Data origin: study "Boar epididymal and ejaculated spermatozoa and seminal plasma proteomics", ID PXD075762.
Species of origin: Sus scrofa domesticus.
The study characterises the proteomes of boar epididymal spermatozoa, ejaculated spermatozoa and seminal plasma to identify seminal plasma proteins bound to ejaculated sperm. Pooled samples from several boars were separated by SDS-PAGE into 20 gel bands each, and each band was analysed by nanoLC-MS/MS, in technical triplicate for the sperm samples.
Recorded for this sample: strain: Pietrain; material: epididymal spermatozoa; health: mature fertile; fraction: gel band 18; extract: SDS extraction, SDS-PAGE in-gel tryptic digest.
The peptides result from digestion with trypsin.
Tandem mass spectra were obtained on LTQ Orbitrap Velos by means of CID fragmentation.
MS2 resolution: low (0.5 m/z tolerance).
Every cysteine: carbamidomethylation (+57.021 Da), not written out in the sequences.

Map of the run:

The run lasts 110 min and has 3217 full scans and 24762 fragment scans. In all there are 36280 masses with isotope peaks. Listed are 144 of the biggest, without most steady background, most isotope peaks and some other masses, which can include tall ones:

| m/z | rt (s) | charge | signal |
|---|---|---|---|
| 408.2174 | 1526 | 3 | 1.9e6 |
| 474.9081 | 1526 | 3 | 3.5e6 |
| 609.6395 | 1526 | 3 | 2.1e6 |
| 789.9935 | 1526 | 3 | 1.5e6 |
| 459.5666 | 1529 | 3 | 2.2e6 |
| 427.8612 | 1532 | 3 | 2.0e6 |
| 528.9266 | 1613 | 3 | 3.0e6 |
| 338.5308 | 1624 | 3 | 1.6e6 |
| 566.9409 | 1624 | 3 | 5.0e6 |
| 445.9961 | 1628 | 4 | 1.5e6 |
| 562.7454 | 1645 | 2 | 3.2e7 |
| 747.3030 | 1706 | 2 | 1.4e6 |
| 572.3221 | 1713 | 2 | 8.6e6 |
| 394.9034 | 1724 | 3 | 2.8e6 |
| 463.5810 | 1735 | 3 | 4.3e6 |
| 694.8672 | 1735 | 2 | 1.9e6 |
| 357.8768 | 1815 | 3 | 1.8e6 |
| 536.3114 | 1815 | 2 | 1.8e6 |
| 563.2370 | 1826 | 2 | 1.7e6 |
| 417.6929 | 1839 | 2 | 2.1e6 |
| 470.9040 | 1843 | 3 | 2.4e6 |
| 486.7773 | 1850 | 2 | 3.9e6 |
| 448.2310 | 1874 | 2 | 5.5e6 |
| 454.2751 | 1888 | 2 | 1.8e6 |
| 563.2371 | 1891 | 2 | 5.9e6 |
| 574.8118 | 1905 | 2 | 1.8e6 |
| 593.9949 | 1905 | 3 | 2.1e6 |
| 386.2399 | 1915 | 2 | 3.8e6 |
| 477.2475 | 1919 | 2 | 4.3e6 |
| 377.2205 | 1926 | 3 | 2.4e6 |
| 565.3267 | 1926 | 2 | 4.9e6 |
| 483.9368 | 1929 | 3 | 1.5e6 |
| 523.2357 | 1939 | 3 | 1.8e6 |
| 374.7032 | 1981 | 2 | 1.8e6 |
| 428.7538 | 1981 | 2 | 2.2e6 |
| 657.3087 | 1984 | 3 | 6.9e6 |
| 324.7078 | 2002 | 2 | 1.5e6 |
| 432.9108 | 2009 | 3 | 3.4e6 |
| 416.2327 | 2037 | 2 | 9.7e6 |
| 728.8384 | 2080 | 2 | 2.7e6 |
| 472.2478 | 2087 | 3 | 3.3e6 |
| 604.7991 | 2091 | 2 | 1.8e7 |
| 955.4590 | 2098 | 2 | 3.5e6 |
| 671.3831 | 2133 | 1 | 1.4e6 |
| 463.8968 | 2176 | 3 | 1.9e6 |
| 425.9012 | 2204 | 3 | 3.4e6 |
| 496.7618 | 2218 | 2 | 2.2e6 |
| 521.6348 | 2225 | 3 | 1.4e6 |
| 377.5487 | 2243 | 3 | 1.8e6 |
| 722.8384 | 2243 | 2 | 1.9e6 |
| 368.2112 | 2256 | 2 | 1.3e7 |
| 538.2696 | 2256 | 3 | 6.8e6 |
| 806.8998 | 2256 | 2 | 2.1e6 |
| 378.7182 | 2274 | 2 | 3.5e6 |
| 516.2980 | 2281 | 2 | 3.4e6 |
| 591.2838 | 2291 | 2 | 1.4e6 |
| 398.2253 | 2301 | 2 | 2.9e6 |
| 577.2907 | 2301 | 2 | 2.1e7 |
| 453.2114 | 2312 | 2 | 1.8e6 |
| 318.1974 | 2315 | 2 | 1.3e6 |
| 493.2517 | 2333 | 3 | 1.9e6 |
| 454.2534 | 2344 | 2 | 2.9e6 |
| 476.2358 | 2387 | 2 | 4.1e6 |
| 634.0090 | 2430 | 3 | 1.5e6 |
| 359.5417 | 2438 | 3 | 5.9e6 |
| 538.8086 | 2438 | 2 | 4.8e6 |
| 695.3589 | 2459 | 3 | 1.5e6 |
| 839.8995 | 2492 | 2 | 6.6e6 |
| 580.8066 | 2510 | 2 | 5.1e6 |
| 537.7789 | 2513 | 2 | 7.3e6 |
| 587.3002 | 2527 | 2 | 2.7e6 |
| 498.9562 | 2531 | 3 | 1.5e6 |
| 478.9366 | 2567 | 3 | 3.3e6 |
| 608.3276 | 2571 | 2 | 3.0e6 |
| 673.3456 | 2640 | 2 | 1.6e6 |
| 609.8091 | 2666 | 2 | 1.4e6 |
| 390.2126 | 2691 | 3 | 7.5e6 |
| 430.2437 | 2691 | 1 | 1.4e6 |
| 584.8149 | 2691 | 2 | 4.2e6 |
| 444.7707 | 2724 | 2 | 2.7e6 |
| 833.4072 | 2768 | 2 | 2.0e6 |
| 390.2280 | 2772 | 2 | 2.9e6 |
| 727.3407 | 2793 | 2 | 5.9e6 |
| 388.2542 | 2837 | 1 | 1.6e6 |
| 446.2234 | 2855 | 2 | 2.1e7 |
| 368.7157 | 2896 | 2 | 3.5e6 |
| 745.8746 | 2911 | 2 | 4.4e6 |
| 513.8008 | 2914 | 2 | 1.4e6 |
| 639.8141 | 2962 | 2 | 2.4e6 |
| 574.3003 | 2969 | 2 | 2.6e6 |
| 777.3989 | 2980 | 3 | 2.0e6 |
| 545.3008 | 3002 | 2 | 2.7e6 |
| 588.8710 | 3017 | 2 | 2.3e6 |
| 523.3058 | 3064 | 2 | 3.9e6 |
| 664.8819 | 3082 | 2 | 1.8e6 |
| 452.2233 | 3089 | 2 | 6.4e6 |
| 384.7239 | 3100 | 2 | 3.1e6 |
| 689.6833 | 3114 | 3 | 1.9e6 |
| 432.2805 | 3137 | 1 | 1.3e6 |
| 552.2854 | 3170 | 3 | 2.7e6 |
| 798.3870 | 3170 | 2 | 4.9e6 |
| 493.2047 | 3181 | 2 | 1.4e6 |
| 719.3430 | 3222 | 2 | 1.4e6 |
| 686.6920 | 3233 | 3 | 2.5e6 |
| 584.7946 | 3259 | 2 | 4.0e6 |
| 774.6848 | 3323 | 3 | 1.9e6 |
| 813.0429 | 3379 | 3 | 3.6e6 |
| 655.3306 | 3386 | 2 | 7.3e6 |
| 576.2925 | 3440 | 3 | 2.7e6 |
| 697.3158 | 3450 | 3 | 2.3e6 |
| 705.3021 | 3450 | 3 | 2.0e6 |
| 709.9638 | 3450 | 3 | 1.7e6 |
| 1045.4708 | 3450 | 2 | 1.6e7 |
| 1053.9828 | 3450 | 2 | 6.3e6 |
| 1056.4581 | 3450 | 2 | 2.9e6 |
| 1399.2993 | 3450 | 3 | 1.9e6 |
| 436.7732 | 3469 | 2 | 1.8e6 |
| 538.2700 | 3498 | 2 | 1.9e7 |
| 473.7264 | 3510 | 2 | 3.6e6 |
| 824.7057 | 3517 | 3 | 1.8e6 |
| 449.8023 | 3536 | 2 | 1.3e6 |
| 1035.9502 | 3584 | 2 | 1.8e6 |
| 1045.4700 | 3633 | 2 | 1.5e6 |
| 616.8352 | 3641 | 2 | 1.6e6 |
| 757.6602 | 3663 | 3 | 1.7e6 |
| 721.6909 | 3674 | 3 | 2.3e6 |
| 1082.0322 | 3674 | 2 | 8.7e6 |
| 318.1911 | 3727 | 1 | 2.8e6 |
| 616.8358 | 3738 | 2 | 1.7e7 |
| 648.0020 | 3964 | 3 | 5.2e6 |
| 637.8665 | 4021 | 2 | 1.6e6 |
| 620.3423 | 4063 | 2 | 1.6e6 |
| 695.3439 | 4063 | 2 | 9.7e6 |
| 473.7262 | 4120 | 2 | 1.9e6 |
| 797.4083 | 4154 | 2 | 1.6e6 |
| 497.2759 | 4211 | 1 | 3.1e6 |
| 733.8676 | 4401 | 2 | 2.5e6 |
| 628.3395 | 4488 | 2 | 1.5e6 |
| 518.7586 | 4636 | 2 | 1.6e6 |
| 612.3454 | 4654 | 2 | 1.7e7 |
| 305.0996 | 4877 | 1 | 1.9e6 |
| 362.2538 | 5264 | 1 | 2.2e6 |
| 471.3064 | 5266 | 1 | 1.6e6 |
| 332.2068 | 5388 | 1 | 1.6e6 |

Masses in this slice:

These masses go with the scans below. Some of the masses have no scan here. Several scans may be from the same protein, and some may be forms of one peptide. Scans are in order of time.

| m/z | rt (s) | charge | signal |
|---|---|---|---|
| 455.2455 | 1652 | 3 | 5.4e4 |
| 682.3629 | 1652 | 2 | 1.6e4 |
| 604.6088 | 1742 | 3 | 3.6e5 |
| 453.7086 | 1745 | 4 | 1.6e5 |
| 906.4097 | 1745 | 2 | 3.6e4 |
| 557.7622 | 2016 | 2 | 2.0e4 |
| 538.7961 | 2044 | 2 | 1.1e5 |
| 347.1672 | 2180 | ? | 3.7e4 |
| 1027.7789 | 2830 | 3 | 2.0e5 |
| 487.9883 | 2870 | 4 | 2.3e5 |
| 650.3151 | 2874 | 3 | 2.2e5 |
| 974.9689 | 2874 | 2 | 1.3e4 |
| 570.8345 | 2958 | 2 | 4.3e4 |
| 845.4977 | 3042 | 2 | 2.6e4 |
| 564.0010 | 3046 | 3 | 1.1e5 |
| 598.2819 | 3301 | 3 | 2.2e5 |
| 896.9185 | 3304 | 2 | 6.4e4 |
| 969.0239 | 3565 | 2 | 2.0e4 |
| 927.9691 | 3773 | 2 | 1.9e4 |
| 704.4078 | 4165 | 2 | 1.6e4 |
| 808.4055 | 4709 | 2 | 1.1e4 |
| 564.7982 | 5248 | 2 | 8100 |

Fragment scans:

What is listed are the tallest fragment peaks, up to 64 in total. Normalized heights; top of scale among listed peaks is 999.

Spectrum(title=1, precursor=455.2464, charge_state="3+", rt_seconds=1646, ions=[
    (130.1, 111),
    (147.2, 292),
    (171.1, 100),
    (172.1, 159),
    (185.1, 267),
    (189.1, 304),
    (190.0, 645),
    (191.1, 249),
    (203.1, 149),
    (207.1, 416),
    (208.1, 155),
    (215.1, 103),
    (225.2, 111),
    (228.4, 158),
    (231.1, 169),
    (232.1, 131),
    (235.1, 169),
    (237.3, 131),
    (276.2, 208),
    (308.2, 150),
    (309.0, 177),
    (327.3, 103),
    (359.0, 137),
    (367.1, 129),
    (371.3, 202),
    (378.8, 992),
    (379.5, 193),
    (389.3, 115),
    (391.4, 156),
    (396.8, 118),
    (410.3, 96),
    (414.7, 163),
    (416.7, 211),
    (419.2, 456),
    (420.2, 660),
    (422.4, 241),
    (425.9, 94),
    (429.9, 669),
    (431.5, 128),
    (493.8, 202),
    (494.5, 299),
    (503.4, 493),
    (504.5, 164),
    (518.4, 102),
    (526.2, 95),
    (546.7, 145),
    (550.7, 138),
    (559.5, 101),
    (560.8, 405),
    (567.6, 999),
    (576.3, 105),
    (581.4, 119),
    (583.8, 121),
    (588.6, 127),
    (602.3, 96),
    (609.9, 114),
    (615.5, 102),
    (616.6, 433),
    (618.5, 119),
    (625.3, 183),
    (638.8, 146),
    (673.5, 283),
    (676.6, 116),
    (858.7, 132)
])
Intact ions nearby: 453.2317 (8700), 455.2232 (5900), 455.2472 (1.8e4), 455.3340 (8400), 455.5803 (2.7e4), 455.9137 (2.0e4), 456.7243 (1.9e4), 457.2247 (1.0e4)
Assignment: DDFKGGKINLEK
Estimated probability: 0.99
Alternative assignments: none
Protein: 1-phosphatidylinositol 4,5-bisphosphate phosphodiesterase zeta-1 (PLCZ, Q7YRU3)
Peaks accounted for:
ion	m/z
y1-NH3	130.1
y1	147.2
a2	203.1
b2	231.1
y2	276.2
y3-H2O	371.3
y10+++	378.8
y3	389.3
b8-H2O++	422.4
y8++	429.9
b8++	431.5
y9++	493.8
y4	503.4
y4 isotope	504.5
y10++	567.6
b6-H2O	602.3

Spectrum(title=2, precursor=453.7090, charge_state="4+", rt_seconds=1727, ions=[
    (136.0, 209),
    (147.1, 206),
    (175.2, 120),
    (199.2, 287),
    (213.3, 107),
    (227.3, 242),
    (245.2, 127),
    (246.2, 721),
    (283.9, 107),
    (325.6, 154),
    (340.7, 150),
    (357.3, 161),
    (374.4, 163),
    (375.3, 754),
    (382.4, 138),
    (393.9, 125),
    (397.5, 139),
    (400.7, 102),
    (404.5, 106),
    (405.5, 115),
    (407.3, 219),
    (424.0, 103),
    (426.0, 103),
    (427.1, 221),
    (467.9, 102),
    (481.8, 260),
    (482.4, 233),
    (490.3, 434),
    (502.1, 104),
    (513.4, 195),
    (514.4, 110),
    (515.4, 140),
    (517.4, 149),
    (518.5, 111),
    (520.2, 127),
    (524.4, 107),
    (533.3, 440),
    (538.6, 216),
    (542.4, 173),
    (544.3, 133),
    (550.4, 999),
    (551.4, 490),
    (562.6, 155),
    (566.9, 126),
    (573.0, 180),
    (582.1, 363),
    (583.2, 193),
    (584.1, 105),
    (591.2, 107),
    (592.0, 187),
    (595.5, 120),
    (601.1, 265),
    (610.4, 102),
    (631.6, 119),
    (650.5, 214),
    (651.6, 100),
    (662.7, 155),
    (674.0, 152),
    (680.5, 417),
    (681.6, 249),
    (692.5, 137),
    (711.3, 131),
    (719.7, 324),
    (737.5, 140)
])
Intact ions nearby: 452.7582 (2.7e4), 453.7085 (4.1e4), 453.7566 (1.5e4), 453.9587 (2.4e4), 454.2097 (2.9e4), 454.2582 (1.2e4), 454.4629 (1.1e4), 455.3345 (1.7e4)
Assignment: YPHDVVNHLSCDEAR
Estimated probability: 0.99
Alternative assignments: none
Protein: Sperm acrosome associated 9 (A0A4X1T5H9)
Peaks accounted for:
ion	m/z
y1	175.2
y2	246.2
y3	375.3
y7++	426.0
b8++	481.8
y4	490.3
b4	513.4
b9++	538.6
y14+++	550.4
b10++	582.1
y10++	601.1
y5 or y11++	650.5
b12++	719.7
y6	737.5

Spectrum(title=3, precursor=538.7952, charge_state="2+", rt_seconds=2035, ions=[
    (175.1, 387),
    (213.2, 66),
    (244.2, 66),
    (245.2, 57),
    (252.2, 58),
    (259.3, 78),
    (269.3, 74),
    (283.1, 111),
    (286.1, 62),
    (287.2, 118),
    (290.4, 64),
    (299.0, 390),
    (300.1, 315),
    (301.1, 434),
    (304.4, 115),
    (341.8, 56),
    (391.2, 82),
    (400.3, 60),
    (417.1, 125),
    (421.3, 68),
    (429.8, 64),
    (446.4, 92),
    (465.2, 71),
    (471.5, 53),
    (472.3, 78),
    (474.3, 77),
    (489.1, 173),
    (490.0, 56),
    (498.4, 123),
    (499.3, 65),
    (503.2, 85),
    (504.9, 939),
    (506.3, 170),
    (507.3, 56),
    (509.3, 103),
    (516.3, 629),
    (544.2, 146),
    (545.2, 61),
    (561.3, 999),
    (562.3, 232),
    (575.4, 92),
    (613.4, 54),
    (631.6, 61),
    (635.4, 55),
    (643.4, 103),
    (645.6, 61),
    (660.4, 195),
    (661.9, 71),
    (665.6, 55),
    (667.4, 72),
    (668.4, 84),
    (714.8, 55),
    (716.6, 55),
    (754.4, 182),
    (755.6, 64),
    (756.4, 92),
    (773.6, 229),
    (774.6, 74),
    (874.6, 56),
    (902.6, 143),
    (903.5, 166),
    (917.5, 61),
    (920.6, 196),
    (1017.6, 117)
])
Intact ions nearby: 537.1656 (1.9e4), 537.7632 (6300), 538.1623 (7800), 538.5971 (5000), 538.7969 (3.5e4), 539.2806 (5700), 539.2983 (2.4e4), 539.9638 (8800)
Assignment: RFAADVLER
Estimated probability: 0.99
Alternative assignments: none
Protein: Zinc finger C2HC-type containing 1B (ZC2HC1B, A0A8D1DCC3)
Peaks accounted for:
ion	m/z
y1	175.1
b2-NH3 or y2-NH3	287.2
b2 or y2	304.4
y3-NH3	400.3
b4	446.4
y4-H2O	498.4
y4	516.3
b5-NH3	544.2
b5-NH3 isotope	545.2
b5	561.3
b5 isotope	562.3
y5-H2O	613.4
y5	631.6
b6-NH3	643.4
b6	660.4
b7-NH3 or y7-NH3	756.4
y7 or b7	773.6
a8	874.6
b8	902.6
y8-NH3	903.5
y8	920.6

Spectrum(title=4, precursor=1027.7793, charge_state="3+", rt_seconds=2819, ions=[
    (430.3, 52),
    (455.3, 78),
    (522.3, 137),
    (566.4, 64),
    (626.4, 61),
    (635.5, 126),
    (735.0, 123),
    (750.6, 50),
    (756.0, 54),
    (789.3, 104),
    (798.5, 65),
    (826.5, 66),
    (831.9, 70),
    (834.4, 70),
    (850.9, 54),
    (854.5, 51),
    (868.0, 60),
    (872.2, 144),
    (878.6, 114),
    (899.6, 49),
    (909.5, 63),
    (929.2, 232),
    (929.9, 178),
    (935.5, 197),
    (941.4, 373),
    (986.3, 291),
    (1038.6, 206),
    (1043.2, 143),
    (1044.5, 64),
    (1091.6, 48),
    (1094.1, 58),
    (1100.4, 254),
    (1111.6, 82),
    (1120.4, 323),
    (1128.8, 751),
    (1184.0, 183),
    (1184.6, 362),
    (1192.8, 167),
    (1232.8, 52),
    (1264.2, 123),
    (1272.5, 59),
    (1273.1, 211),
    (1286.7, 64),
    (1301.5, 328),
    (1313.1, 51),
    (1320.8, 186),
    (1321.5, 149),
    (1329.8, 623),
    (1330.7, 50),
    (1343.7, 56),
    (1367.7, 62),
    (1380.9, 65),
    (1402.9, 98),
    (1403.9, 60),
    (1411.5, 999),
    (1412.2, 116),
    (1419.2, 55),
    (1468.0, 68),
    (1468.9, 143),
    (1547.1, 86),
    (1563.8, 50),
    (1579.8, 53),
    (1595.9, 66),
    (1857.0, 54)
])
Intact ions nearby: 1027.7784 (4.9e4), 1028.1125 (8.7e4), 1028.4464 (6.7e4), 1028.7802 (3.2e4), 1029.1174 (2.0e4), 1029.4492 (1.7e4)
Assignment: FIYGGCQGNNNNFQSENVCKDICSQK
Estimated probability: 0.99
Alternative assignments: none
Protein: BPTI/Kunitz inhibitor domain-containing protein (A0A8D0XGH9)
Peaks accounted for:
ion	m/z
y4	522.3
y10++	626.4
y5	635.5
y6	750.6
b7	826.5
y22+++	868.0
y14++	872.2
y7	878.6
y15++	929.2
y24-H2O+++ or y24-NH3+++	935.5
y24+++	941.4
y16++	986.3
y8	1038.6
y17++	1043.2
y18++	1100.4
b10	1111.6
y19++	1128.8
y20-H2O++ or y20-NH3++	1184.0
y20++	1192.8
y22++	1301.5
y23-H2O++	1320.8
b12-H2O	1321.5
y23++	1329.8
y11	1380.9
y24++	1411.5
y13	1595.9
y15	1857.0

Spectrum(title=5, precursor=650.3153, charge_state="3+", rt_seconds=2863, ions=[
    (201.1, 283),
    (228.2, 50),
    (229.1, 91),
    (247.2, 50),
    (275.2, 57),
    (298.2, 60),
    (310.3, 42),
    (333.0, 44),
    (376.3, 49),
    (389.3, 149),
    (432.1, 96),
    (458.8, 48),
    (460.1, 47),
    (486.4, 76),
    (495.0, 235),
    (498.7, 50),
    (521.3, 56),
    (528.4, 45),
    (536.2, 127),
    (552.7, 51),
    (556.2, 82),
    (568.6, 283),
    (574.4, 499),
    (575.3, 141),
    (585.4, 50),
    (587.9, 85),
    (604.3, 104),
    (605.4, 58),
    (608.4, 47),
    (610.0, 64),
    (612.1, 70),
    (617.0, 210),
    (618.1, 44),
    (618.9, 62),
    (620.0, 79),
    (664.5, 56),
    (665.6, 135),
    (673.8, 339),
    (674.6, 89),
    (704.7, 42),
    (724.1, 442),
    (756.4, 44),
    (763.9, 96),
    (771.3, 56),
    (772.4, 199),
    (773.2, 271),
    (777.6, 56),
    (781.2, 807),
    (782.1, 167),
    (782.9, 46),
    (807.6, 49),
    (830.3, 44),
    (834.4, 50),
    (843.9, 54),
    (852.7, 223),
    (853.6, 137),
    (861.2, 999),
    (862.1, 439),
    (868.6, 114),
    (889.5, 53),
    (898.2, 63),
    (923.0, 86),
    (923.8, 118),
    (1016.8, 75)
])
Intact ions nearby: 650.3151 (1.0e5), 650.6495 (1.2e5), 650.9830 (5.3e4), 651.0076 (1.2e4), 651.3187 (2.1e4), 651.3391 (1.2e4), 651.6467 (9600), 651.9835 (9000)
Assignment: DLCNTLEDQLGACKRR
Estimated probability: 0.99
Alternative assignments: none
Protein: Beta-defensin-like domain-containing protein (A0A4X1TQ13)
Peaks accounted for:
ion	m/z
a2	201.1
b2	229.1
y4++	310.3
b3	389.3
y8++	495.0
y14+++	574.4
b5	604.3
y10++	617.0
y11++	673.8
y12++	724.1
y13++	781.2
y14++	861.2

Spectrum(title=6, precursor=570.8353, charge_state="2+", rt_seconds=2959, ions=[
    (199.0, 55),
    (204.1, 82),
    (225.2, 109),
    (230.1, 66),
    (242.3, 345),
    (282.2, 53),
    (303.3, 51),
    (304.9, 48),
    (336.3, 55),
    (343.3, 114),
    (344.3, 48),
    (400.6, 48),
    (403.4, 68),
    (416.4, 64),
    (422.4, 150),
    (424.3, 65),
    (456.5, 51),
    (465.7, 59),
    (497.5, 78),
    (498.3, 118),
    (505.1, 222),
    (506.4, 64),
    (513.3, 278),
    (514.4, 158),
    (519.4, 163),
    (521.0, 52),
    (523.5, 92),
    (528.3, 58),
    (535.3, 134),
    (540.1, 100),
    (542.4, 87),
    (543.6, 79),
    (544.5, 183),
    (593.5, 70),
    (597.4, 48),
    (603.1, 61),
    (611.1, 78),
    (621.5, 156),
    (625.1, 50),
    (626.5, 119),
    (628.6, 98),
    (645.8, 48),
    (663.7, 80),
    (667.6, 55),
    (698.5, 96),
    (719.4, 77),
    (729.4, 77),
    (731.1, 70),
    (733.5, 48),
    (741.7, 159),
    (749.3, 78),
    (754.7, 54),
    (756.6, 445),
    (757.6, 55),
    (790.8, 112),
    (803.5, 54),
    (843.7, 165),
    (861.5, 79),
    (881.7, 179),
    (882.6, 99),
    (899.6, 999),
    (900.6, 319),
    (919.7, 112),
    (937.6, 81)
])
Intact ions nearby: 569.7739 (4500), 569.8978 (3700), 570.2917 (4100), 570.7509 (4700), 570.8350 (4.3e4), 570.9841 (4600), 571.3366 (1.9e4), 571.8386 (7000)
Assignment: LQGTDIPLVGK
Estimated probability: 0.99
Alternative assignments: none
Protein: Zinc finger C2HC-type containing 1B (ZC2HC1B, A0A8D1DCC3)
Peaks accounted for:
ion	m/z
y2	204.1
b2-NH3	225.2
b2	242.3
b3-NH3	282.2
y3	303.3
y4	416.4
b5-NH3	498.3
y5	513.3
y6	626.5
b6	628.6
y7	741.7
y9-H2O	881.7
y9-H2O isotope	882.6
y9	899.6
y9 isotope	900.6
b9-H2O	919.7
b9	937.6

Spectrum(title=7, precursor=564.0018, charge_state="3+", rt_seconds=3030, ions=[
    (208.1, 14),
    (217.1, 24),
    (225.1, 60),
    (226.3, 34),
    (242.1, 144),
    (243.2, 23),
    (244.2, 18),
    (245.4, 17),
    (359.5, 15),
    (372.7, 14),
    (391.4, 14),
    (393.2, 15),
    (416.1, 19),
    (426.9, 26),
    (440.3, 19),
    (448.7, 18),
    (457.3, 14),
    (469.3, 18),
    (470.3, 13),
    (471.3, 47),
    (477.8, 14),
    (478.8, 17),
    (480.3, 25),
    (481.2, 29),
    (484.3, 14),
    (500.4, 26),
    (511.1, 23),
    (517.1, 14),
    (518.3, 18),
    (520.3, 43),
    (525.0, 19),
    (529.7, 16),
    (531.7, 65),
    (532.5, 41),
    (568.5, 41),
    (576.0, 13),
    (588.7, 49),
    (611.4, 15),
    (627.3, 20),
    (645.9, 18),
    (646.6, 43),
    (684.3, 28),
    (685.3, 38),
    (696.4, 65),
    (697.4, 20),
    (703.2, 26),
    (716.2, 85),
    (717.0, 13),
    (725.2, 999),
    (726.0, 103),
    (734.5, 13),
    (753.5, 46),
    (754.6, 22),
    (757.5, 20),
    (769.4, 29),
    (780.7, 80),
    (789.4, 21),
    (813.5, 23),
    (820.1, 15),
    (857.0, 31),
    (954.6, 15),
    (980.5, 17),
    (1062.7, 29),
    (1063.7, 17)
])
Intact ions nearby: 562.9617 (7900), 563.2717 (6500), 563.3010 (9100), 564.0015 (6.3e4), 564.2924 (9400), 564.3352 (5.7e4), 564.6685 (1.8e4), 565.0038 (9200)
Compared with scan 6, the neutral mass is about 549.33 Da heavier. Recurring here: that scan's b2. Moved by the same mass: scan 6's y2 to 753.5 (y7 here), y5 to 1062.7 (y10 here).
Assignment: LQGTDIPLVGKVPQPK
Estimated probability: 0.99
Alternative assignments: none
Protein: Zinc finger C2HC-type containing 1B (ZC2HC1B, A0A8D1DCC3)
Peaks accounted for:
ion	m/z
b2-NH3	225.1
b2	242.1
y8++	426.9
y5	568.5
y14-H2O++	716.2
y14++ or b7	725.2
y7	753.5
y7 isotope	754.6
y15-NH3++	780.7
y10	1062.7
y10 isotope	1063.7

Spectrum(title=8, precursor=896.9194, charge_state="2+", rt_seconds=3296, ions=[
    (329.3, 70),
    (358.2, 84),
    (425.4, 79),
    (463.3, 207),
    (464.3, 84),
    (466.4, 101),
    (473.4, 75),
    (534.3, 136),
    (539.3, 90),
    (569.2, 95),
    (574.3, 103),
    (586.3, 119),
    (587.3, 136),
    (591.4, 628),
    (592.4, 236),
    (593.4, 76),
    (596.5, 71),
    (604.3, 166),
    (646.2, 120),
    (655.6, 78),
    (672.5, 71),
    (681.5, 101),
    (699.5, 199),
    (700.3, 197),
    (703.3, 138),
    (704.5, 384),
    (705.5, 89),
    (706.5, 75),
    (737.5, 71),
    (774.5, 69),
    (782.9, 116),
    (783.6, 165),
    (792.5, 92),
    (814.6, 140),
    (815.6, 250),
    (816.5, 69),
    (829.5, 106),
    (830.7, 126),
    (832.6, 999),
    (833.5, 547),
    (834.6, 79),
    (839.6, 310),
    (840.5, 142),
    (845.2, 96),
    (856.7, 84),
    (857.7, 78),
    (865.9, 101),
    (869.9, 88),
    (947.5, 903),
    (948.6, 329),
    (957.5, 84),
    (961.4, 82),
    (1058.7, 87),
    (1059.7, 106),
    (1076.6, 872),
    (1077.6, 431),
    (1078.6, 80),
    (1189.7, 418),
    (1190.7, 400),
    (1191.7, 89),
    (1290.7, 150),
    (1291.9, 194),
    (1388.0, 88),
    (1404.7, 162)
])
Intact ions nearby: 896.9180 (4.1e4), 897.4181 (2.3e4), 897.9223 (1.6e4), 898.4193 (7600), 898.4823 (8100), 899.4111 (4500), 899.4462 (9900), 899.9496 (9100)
Assignment: DLCNTLEDQLGACKR
Estimated probability: 0.99
Alternative assignments: none
Protein: Beta-defensin-like domain-containing protein (A0A4X1TQ13)
Peaks accounted for:
ion	m/z
y3	463.3
y3 isotope	464.3
y4	534.3
y5-NH3	574.3
b5-H2O or y10-H2O++	586.3
b5-NH3	587.3
y5	591.4
y5 isotope	592.4
b5	604.3
b6-H2O	699.5
y6	704.5
y6 isotope	705.5
y13++	782.9
y7	832.6
y7 isotope	833.5
y14++	839.6
y8	947.5
y8 isotope	948.6
b8	961.4
y9	1076.6
y9 isotope	1077.6
y10	1189.7
y11	1290.7
y12	1404.7

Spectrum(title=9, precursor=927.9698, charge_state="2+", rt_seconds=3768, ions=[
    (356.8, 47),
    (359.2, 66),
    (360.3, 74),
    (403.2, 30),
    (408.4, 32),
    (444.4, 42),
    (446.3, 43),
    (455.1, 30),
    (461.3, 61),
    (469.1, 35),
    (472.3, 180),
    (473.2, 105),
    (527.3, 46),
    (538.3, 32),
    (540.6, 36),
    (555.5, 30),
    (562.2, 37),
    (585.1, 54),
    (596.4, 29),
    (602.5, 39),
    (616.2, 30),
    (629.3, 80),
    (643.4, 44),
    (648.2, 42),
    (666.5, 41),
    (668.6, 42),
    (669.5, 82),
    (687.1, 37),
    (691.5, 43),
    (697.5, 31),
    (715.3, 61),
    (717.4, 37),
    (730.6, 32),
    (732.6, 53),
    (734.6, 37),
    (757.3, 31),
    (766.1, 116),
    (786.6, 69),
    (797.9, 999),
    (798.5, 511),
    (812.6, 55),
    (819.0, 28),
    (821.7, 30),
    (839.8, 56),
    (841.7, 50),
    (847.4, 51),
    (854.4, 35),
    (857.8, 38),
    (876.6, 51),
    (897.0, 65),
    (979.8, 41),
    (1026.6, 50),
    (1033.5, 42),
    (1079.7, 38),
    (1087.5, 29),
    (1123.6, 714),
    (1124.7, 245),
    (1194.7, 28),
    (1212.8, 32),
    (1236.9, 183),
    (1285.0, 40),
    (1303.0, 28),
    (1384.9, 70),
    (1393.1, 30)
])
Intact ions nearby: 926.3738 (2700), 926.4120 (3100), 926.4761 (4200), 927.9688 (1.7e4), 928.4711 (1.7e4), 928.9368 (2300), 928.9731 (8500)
Assignment: LFPNM[Oxidation]LPSTFETQSVK
Estimated probability: 0.99
Alternative assignments: none
Protein: Mitochondrial proton/calcium exchanger protein (A0A4X1T0Y5)
Peaks accounted for:
ion	m/z
b4-NH3	455.1
y4	461.3
b4	472.3
y6	691.5
b6-NH3	715.3
b6	732.6
y14++	797.9
y9	1026.6
y10	1123.6
y10 isotope	1124.7
y11	1236.9

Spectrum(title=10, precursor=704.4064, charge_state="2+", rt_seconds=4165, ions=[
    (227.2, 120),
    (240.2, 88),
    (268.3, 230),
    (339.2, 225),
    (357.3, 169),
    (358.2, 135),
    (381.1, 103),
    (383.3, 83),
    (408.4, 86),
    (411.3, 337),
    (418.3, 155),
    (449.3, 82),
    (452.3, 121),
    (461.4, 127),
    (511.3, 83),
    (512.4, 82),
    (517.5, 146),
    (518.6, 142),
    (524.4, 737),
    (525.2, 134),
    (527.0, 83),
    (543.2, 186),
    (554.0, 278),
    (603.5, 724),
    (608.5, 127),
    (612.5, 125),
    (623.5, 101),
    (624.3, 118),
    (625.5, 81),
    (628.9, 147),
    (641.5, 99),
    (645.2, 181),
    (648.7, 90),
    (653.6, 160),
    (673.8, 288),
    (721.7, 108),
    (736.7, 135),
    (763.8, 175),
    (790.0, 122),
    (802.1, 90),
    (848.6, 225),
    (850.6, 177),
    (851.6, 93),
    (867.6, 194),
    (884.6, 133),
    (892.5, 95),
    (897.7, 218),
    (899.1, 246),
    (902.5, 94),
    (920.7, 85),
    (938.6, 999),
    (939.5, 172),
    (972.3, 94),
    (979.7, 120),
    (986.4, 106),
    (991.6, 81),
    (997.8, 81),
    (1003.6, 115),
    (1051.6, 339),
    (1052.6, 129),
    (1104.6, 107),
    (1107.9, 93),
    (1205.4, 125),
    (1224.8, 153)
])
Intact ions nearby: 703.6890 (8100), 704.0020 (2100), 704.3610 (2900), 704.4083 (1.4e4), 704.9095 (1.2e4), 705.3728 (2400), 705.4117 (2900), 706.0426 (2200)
Assignment: IATALSDLVIYTK
Estimated probability: 0.99
Alternative assignments: none
Protein: 1-phosphatidylinositol 4,5-bisphosphate phosphodiesterase zeta-1 (PLCZ, Q7YRU3)
Peaks accounted for:
ion	m/z
b3-H2O	268.3
b4-H2O	339.2
b4	357.3
y3	411.3
b5-H2O	452.3
y4	524.4
y4 isotope	525.2
y11-H2O++	603.5
y11++	612.5
y5	623.5
y6	736.7
y7	851.6
b9	884.6
y8	938.6
y8 isotope	939.5
b10-H2O	979.7
b10	997.8
y9	1051.6
y9 isotope	1052.6

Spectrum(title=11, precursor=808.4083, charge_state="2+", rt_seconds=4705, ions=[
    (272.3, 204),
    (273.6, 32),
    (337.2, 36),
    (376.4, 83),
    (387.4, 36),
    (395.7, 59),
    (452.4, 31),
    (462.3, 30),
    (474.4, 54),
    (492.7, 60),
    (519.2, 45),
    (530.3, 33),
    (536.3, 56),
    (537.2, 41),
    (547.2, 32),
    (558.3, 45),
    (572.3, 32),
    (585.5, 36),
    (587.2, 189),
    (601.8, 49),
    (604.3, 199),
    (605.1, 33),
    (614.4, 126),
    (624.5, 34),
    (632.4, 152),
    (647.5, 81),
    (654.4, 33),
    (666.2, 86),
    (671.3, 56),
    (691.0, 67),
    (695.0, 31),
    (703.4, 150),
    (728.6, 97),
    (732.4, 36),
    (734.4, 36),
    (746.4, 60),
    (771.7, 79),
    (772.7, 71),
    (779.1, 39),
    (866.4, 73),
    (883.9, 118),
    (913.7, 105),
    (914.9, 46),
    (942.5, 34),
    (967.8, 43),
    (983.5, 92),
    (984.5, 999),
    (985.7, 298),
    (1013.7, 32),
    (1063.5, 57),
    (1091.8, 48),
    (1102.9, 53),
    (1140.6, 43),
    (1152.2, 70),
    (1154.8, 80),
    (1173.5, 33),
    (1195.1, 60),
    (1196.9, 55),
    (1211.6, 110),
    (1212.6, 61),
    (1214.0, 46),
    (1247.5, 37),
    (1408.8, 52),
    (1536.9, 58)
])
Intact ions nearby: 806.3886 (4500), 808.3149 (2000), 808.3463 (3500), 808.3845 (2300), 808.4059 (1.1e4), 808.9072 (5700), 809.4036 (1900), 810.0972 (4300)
Assignment: GFWAGLPLAVCGDPR
Estimated probability: 0.98
Alternative assignments: none
Protein: Glypican 2 (GPC2, A0A8D0QZT8)
Peaks accounted for:
ion	m/z
y2	272.3
y3	387.4
b4	462.3
y5-NH3	587.2
y5	604.3
y5 isotope	605.1
b6-H2O	614.4
b6	632.4
y6	703.4
b9	913.7
b9 isotope	914.9
y9	984.5
y9 isotope	985.7
y11	1154.8
b12-H2O	1211.6
b12-H2O isotope	1212.6

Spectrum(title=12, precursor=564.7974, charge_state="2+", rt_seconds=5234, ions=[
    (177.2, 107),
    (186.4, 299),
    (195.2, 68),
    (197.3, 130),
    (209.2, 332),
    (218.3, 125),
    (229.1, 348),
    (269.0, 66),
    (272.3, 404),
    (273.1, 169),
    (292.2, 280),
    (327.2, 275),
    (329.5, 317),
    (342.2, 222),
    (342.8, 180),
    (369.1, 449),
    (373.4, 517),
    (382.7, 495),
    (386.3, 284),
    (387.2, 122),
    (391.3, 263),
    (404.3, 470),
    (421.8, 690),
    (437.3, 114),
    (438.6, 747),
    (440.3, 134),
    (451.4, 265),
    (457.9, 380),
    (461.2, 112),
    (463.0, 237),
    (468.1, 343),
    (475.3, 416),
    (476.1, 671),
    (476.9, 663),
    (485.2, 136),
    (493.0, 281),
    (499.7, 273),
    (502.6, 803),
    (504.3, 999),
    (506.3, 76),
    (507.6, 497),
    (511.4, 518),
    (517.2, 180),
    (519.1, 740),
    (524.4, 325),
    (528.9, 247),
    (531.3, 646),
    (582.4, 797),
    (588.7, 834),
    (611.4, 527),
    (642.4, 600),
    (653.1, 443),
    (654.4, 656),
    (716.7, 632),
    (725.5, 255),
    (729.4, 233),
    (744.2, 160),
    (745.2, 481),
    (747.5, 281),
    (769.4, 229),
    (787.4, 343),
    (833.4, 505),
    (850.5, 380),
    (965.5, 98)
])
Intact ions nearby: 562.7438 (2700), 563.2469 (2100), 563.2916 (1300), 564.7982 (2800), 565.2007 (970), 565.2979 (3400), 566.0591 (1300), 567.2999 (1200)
Assignment: DLIAQLAADAQ
Estimated probability: 0.99
Alternative assignments: none
Protein: ADP ribosylation factor like GTPase 9 (ARL9, A0A4X1TV33)
Peaks accounted for:
ion	m/z
y2	218.3
b2	229.1
b3	342.2
y4-H2O	386.3
y4	404.3
y5	475.3
b6	654.4
y7	716.7
b7	725.5
y8-H2O	769.4
y8	787.4
b10-NH3	965.5

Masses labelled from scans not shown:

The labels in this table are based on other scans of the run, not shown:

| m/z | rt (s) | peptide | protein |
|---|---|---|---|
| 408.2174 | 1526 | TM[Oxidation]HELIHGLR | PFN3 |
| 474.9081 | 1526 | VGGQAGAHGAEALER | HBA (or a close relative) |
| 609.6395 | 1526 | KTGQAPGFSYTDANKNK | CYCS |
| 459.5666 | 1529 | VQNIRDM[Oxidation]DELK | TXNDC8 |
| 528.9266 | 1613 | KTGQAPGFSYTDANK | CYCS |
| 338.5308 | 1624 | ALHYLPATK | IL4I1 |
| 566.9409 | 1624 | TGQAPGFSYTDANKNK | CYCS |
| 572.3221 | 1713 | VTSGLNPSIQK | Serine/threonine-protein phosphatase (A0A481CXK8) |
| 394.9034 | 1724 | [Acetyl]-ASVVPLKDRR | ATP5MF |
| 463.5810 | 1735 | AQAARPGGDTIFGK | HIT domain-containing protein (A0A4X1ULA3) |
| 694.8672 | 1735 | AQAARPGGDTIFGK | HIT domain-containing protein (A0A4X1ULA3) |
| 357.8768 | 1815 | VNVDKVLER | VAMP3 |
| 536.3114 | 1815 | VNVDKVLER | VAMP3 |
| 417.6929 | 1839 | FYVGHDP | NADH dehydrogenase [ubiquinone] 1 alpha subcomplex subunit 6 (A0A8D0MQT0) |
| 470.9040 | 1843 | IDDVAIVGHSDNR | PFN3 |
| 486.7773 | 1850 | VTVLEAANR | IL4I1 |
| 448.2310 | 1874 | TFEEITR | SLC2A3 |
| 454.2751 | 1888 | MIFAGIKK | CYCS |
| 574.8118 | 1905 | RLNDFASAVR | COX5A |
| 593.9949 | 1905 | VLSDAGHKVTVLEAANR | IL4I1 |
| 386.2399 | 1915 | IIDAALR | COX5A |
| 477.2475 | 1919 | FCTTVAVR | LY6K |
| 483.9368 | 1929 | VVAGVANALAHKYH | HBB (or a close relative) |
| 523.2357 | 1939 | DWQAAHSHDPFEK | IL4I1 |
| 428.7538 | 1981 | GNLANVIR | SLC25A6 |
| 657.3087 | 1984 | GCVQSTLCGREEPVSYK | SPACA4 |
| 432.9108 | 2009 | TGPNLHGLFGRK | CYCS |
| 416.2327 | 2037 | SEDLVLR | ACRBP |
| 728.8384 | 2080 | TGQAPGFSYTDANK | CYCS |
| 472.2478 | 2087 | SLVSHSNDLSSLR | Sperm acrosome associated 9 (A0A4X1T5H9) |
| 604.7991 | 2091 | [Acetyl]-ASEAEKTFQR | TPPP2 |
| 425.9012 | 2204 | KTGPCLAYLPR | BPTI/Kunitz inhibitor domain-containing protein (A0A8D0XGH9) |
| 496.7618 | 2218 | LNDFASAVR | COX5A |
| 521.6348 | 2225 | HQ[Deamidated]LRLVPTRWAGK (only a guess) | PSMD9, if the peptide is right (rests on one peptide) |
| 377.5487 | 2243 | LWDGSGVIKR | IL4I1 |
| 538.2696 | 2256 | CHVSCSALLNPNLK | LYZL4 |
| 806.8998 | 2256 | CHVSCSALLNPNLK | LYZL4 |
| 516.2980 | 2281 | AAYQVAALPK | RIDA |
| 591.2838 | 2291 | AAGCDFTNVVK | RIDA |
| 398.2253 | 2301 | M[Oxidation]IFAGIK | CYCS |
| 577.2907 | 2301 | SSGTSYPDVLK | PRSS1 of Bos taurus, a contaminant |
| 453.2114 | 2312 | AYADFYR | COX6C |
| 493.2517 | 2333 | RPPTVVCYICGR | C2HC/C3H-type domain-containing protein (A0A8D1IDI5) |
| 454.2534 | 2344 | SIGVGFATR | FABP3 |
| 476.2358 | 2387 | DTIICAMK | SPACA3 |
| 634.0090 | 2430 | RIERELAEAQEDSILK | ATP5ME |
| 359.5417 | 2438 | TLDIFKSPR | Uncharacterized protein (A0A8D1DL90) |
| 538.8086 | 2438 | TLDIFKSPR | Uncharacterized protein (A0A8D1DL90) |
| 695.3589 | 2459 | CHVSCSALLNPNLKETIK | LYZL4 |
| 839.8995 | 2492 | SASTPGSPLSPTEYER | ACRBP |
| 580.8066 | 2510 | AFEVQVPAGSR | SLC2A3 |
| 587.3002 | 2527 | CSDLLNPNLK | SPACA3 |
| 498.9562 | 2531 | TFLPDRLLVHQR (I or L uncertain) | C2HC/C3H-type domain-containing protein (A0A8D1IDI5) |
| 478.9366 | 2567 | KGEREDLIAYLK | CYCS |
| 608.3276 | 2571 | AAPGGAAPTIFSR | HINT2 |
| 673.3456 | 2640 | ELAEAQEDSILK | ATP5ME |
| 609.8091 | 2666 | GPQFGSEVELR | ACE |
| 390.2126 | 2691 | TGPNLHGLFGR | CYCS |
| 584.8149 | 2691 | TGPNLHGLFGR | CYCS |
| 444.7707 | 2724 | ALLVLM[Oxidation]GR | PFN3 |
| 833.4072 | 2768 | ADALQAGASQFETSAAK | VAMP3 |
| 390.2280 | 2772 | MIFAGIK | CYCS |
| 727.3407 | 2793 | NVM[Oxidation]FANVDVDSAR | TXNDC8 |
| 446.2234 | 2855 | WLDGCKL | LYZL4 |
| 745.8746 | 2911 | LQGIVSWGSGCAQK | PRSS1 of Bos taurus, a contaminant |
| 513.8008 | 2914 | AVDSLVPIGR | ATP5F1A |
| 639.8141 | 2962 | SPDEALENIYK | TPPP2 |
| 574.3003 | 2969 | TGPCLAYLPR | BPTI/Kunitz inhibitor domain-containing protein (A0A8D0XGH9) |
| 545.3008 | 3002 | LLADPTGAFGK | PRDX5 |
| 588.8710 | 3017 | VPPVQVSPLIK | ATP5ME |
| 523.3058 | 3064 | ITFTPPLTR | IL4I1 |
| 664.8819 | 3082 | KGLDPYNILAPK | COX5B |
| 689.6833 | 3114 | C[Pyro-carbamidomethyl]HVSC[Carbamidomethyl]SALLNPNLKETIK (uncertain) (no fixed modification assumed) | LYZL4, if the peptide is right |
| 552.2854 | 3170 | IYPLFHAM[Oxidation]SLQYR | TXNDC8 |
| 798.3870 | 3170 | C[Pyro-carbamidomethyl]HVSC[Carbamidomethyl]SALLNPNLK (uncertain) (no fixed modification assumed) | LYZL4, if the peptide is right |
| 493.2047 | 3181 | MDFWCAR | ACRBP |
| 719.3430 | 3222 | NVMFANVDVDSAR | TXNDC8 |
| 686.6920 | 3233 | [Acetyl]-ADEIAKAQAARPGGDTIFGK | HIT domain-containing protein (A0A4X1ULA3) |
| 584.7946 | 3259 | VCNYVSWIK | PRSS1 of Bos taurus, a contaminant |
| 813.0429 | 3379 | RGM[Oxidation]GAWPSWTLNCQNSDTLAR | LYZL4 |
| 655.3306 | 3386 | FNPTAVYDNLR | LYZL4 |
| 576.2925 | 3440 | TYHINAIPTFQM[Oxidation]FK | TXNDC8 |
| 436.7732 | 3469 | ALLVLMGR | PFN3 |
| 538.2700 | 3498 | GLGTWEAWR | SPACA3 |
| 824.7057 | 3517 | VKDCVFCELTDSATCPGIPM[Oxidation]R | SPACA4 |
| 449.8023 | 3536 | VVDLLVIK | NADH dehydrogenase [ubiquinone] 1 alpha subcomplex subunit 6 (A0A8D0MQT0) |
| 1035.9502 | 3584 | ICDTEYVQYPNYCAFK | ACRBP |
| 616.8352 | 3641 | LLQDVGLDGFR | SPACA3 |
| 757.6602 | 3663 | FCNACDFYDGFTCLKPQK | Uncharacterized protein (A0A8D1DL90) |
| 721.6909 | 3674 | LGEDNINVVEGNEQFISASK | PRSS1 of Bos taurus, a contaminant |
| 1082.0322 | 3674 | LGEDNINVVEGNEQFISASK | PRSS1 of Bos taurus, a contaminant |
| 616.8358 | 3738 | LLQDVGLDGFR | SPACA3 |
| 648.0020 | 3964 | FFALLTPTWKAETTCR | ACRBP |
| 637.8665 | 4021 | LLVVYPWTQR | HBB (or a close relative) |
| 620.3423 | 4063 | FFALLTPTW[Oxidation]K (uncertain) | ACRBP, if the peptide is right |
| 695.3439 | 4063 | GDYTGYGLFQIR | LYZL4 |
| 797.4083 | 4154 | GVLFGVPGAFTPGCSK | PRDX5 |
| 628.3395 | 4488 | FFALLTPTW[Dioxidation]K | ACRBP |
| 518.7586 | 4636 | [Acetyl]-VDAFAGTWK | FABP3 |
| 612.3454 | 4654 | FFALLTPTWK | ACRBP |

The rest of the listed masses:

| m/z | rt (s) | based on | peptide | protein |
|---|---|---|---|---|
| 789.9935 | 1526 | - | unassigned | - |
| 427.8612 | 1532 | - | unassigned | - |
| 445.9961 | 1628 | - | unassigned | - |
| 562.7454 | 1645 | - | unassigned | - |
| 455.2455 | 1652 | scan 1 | DDFKGGKINLEK | PLCZ |
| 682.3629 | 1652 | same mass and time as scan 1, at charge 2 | DDFKGGKINLEK | PLCZ |
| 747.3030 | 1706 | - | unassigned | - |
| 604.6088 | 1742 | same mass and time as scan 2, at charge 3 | YPHDVVNHLSCDEAR | Sperm acrosome associated 9 (A0A4X1T5H9) |
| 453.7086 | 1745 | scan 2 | YPHDVVNHLSCDEAR | Sperm acrosome associated 9 (A0A4X1T5H9) |
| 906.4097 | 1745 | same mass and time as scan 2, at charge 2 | YPHDVVNHLSCDEAR | Sperm acrosome associated 9 (A0A4X1T5H9) |
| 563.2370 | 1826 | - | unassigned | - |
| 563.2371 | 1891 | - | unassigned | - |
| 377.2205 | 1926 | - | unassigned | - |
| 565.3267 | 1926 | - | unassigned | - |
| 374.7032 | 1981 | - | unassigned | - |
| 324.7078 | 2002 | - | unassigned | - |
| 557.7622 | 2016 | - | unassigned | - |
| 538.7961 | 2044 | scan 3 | RFAADVLER | ZC2HC1B |
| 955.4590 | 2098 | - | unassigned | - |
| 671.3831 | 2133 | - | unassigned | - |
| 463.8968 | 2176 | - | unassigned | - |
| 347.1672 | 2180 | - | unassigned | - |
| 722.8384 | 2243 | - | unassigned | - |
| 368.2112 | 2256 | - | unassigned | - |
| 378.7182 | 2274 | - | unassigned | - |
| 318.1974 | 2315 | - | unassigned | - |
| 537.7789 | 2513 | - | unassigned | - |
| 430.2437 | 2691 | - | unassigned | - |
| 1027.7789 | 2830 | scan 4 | FIYGGCQGNNNNFQSENVCKDICSQK | BPTI/Kunitz inhibitor domain-containing protein (A0A8D0XGH9) |
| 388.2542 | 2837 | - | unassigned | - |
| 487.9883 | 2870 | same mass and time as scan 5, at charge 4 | DLCNTLEDQLGACKRR | Beta-defensin-like domain-containing protein (A0A4X1TQ13) |
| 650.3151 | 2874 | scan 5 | DLCNTLEDQLGACKRR | Beta-defensin-like domain-containing protein (A0A4X1TQ13) |
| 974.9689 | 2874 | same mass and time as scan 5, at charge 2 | DLCNTLEDQLGACKRR | Beta-defensin-like domain-containing protein (A0A4X1TQ13) |
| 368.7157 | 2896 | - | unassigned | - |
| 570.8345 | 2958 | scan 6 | LQGTDIPLVGK | ZC2HC1B |
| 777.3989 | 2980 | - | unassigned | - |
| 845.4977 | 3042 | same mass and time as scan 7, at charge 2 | LQGTDIPLVGKVPQPK | ZC2HC1B |
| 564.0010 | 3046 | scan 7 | LQGTDIPLVGKVPQPK | ZC2HC1B |
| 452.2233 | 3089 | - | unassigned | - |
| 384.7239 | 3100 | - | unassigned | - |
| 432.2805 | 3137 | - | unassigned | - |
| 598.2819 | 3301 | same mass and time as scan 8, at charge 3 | DLCNTLEDQLGACKR | Beta-defensin-like domain-containing protein (A0A4X1TQ13) |
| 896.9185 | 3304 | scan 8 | DLCNTLEDQLGACKR | Beta-defensin-like domain-containing protein (A0A4X1TQ13) |
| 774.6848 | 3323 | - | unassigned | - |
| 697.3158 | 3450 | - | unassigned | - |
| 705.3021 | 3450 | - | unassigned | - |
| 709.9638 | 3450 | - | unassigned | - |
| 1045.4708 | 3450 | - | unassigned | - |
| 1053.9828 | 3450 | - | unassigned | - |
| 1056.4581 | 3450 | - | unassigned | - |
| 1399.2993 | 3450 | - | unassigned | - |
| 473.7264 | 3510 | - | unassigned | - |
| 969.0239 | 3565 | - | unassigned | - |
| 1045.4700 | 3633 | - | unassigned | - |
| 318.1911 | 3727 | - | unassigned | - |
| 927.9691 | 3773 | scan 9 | LFPNM[Oxidation]LPSTFETQSVK | Mitochondrial proton/calcium exchanger protein (A0A4X1T0Y5) |
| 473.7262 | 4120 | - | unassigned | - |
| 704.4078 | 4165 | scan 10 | IATALSDLVIYTK | PLCZ |
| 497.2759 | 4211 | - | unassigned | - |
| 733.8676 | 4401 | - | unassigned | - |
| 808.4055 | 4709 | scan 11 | GFWAGLPLAVCGDPR | GPC2 |
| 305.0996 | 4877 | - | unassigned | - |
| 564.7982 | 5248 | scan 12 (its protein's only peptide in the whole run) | DLIAQLAADAQ | ARL9 (rests on one peptide) |
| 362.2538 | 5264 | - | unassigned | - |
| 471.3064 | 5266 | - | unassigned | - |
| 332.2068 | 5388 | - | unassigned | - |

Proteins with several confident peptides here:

- Scans 1 and 10: 2 peptides of 1-phosphatidylinositol 4,5-bisphosphate phosphodiesterase zeta-1 (PLCZ, Q7YRU3). These scans cover residues 12-23 and 371-383 of its 636 residues.
- Scans 3, 6 and 7: 3 peptides of Zinc finger C2HC-type containing 1B (ZC2HC1B, A0A8D1DCC3). These scans cover residues 24-32 and 55-70 of its 221 residues.
- Scans 5 and 8: 2 peptides of Beta-defensin-like domain-containing protein (A0A4X1TQ13). These scans cover residues 88-103 of its 134 residues.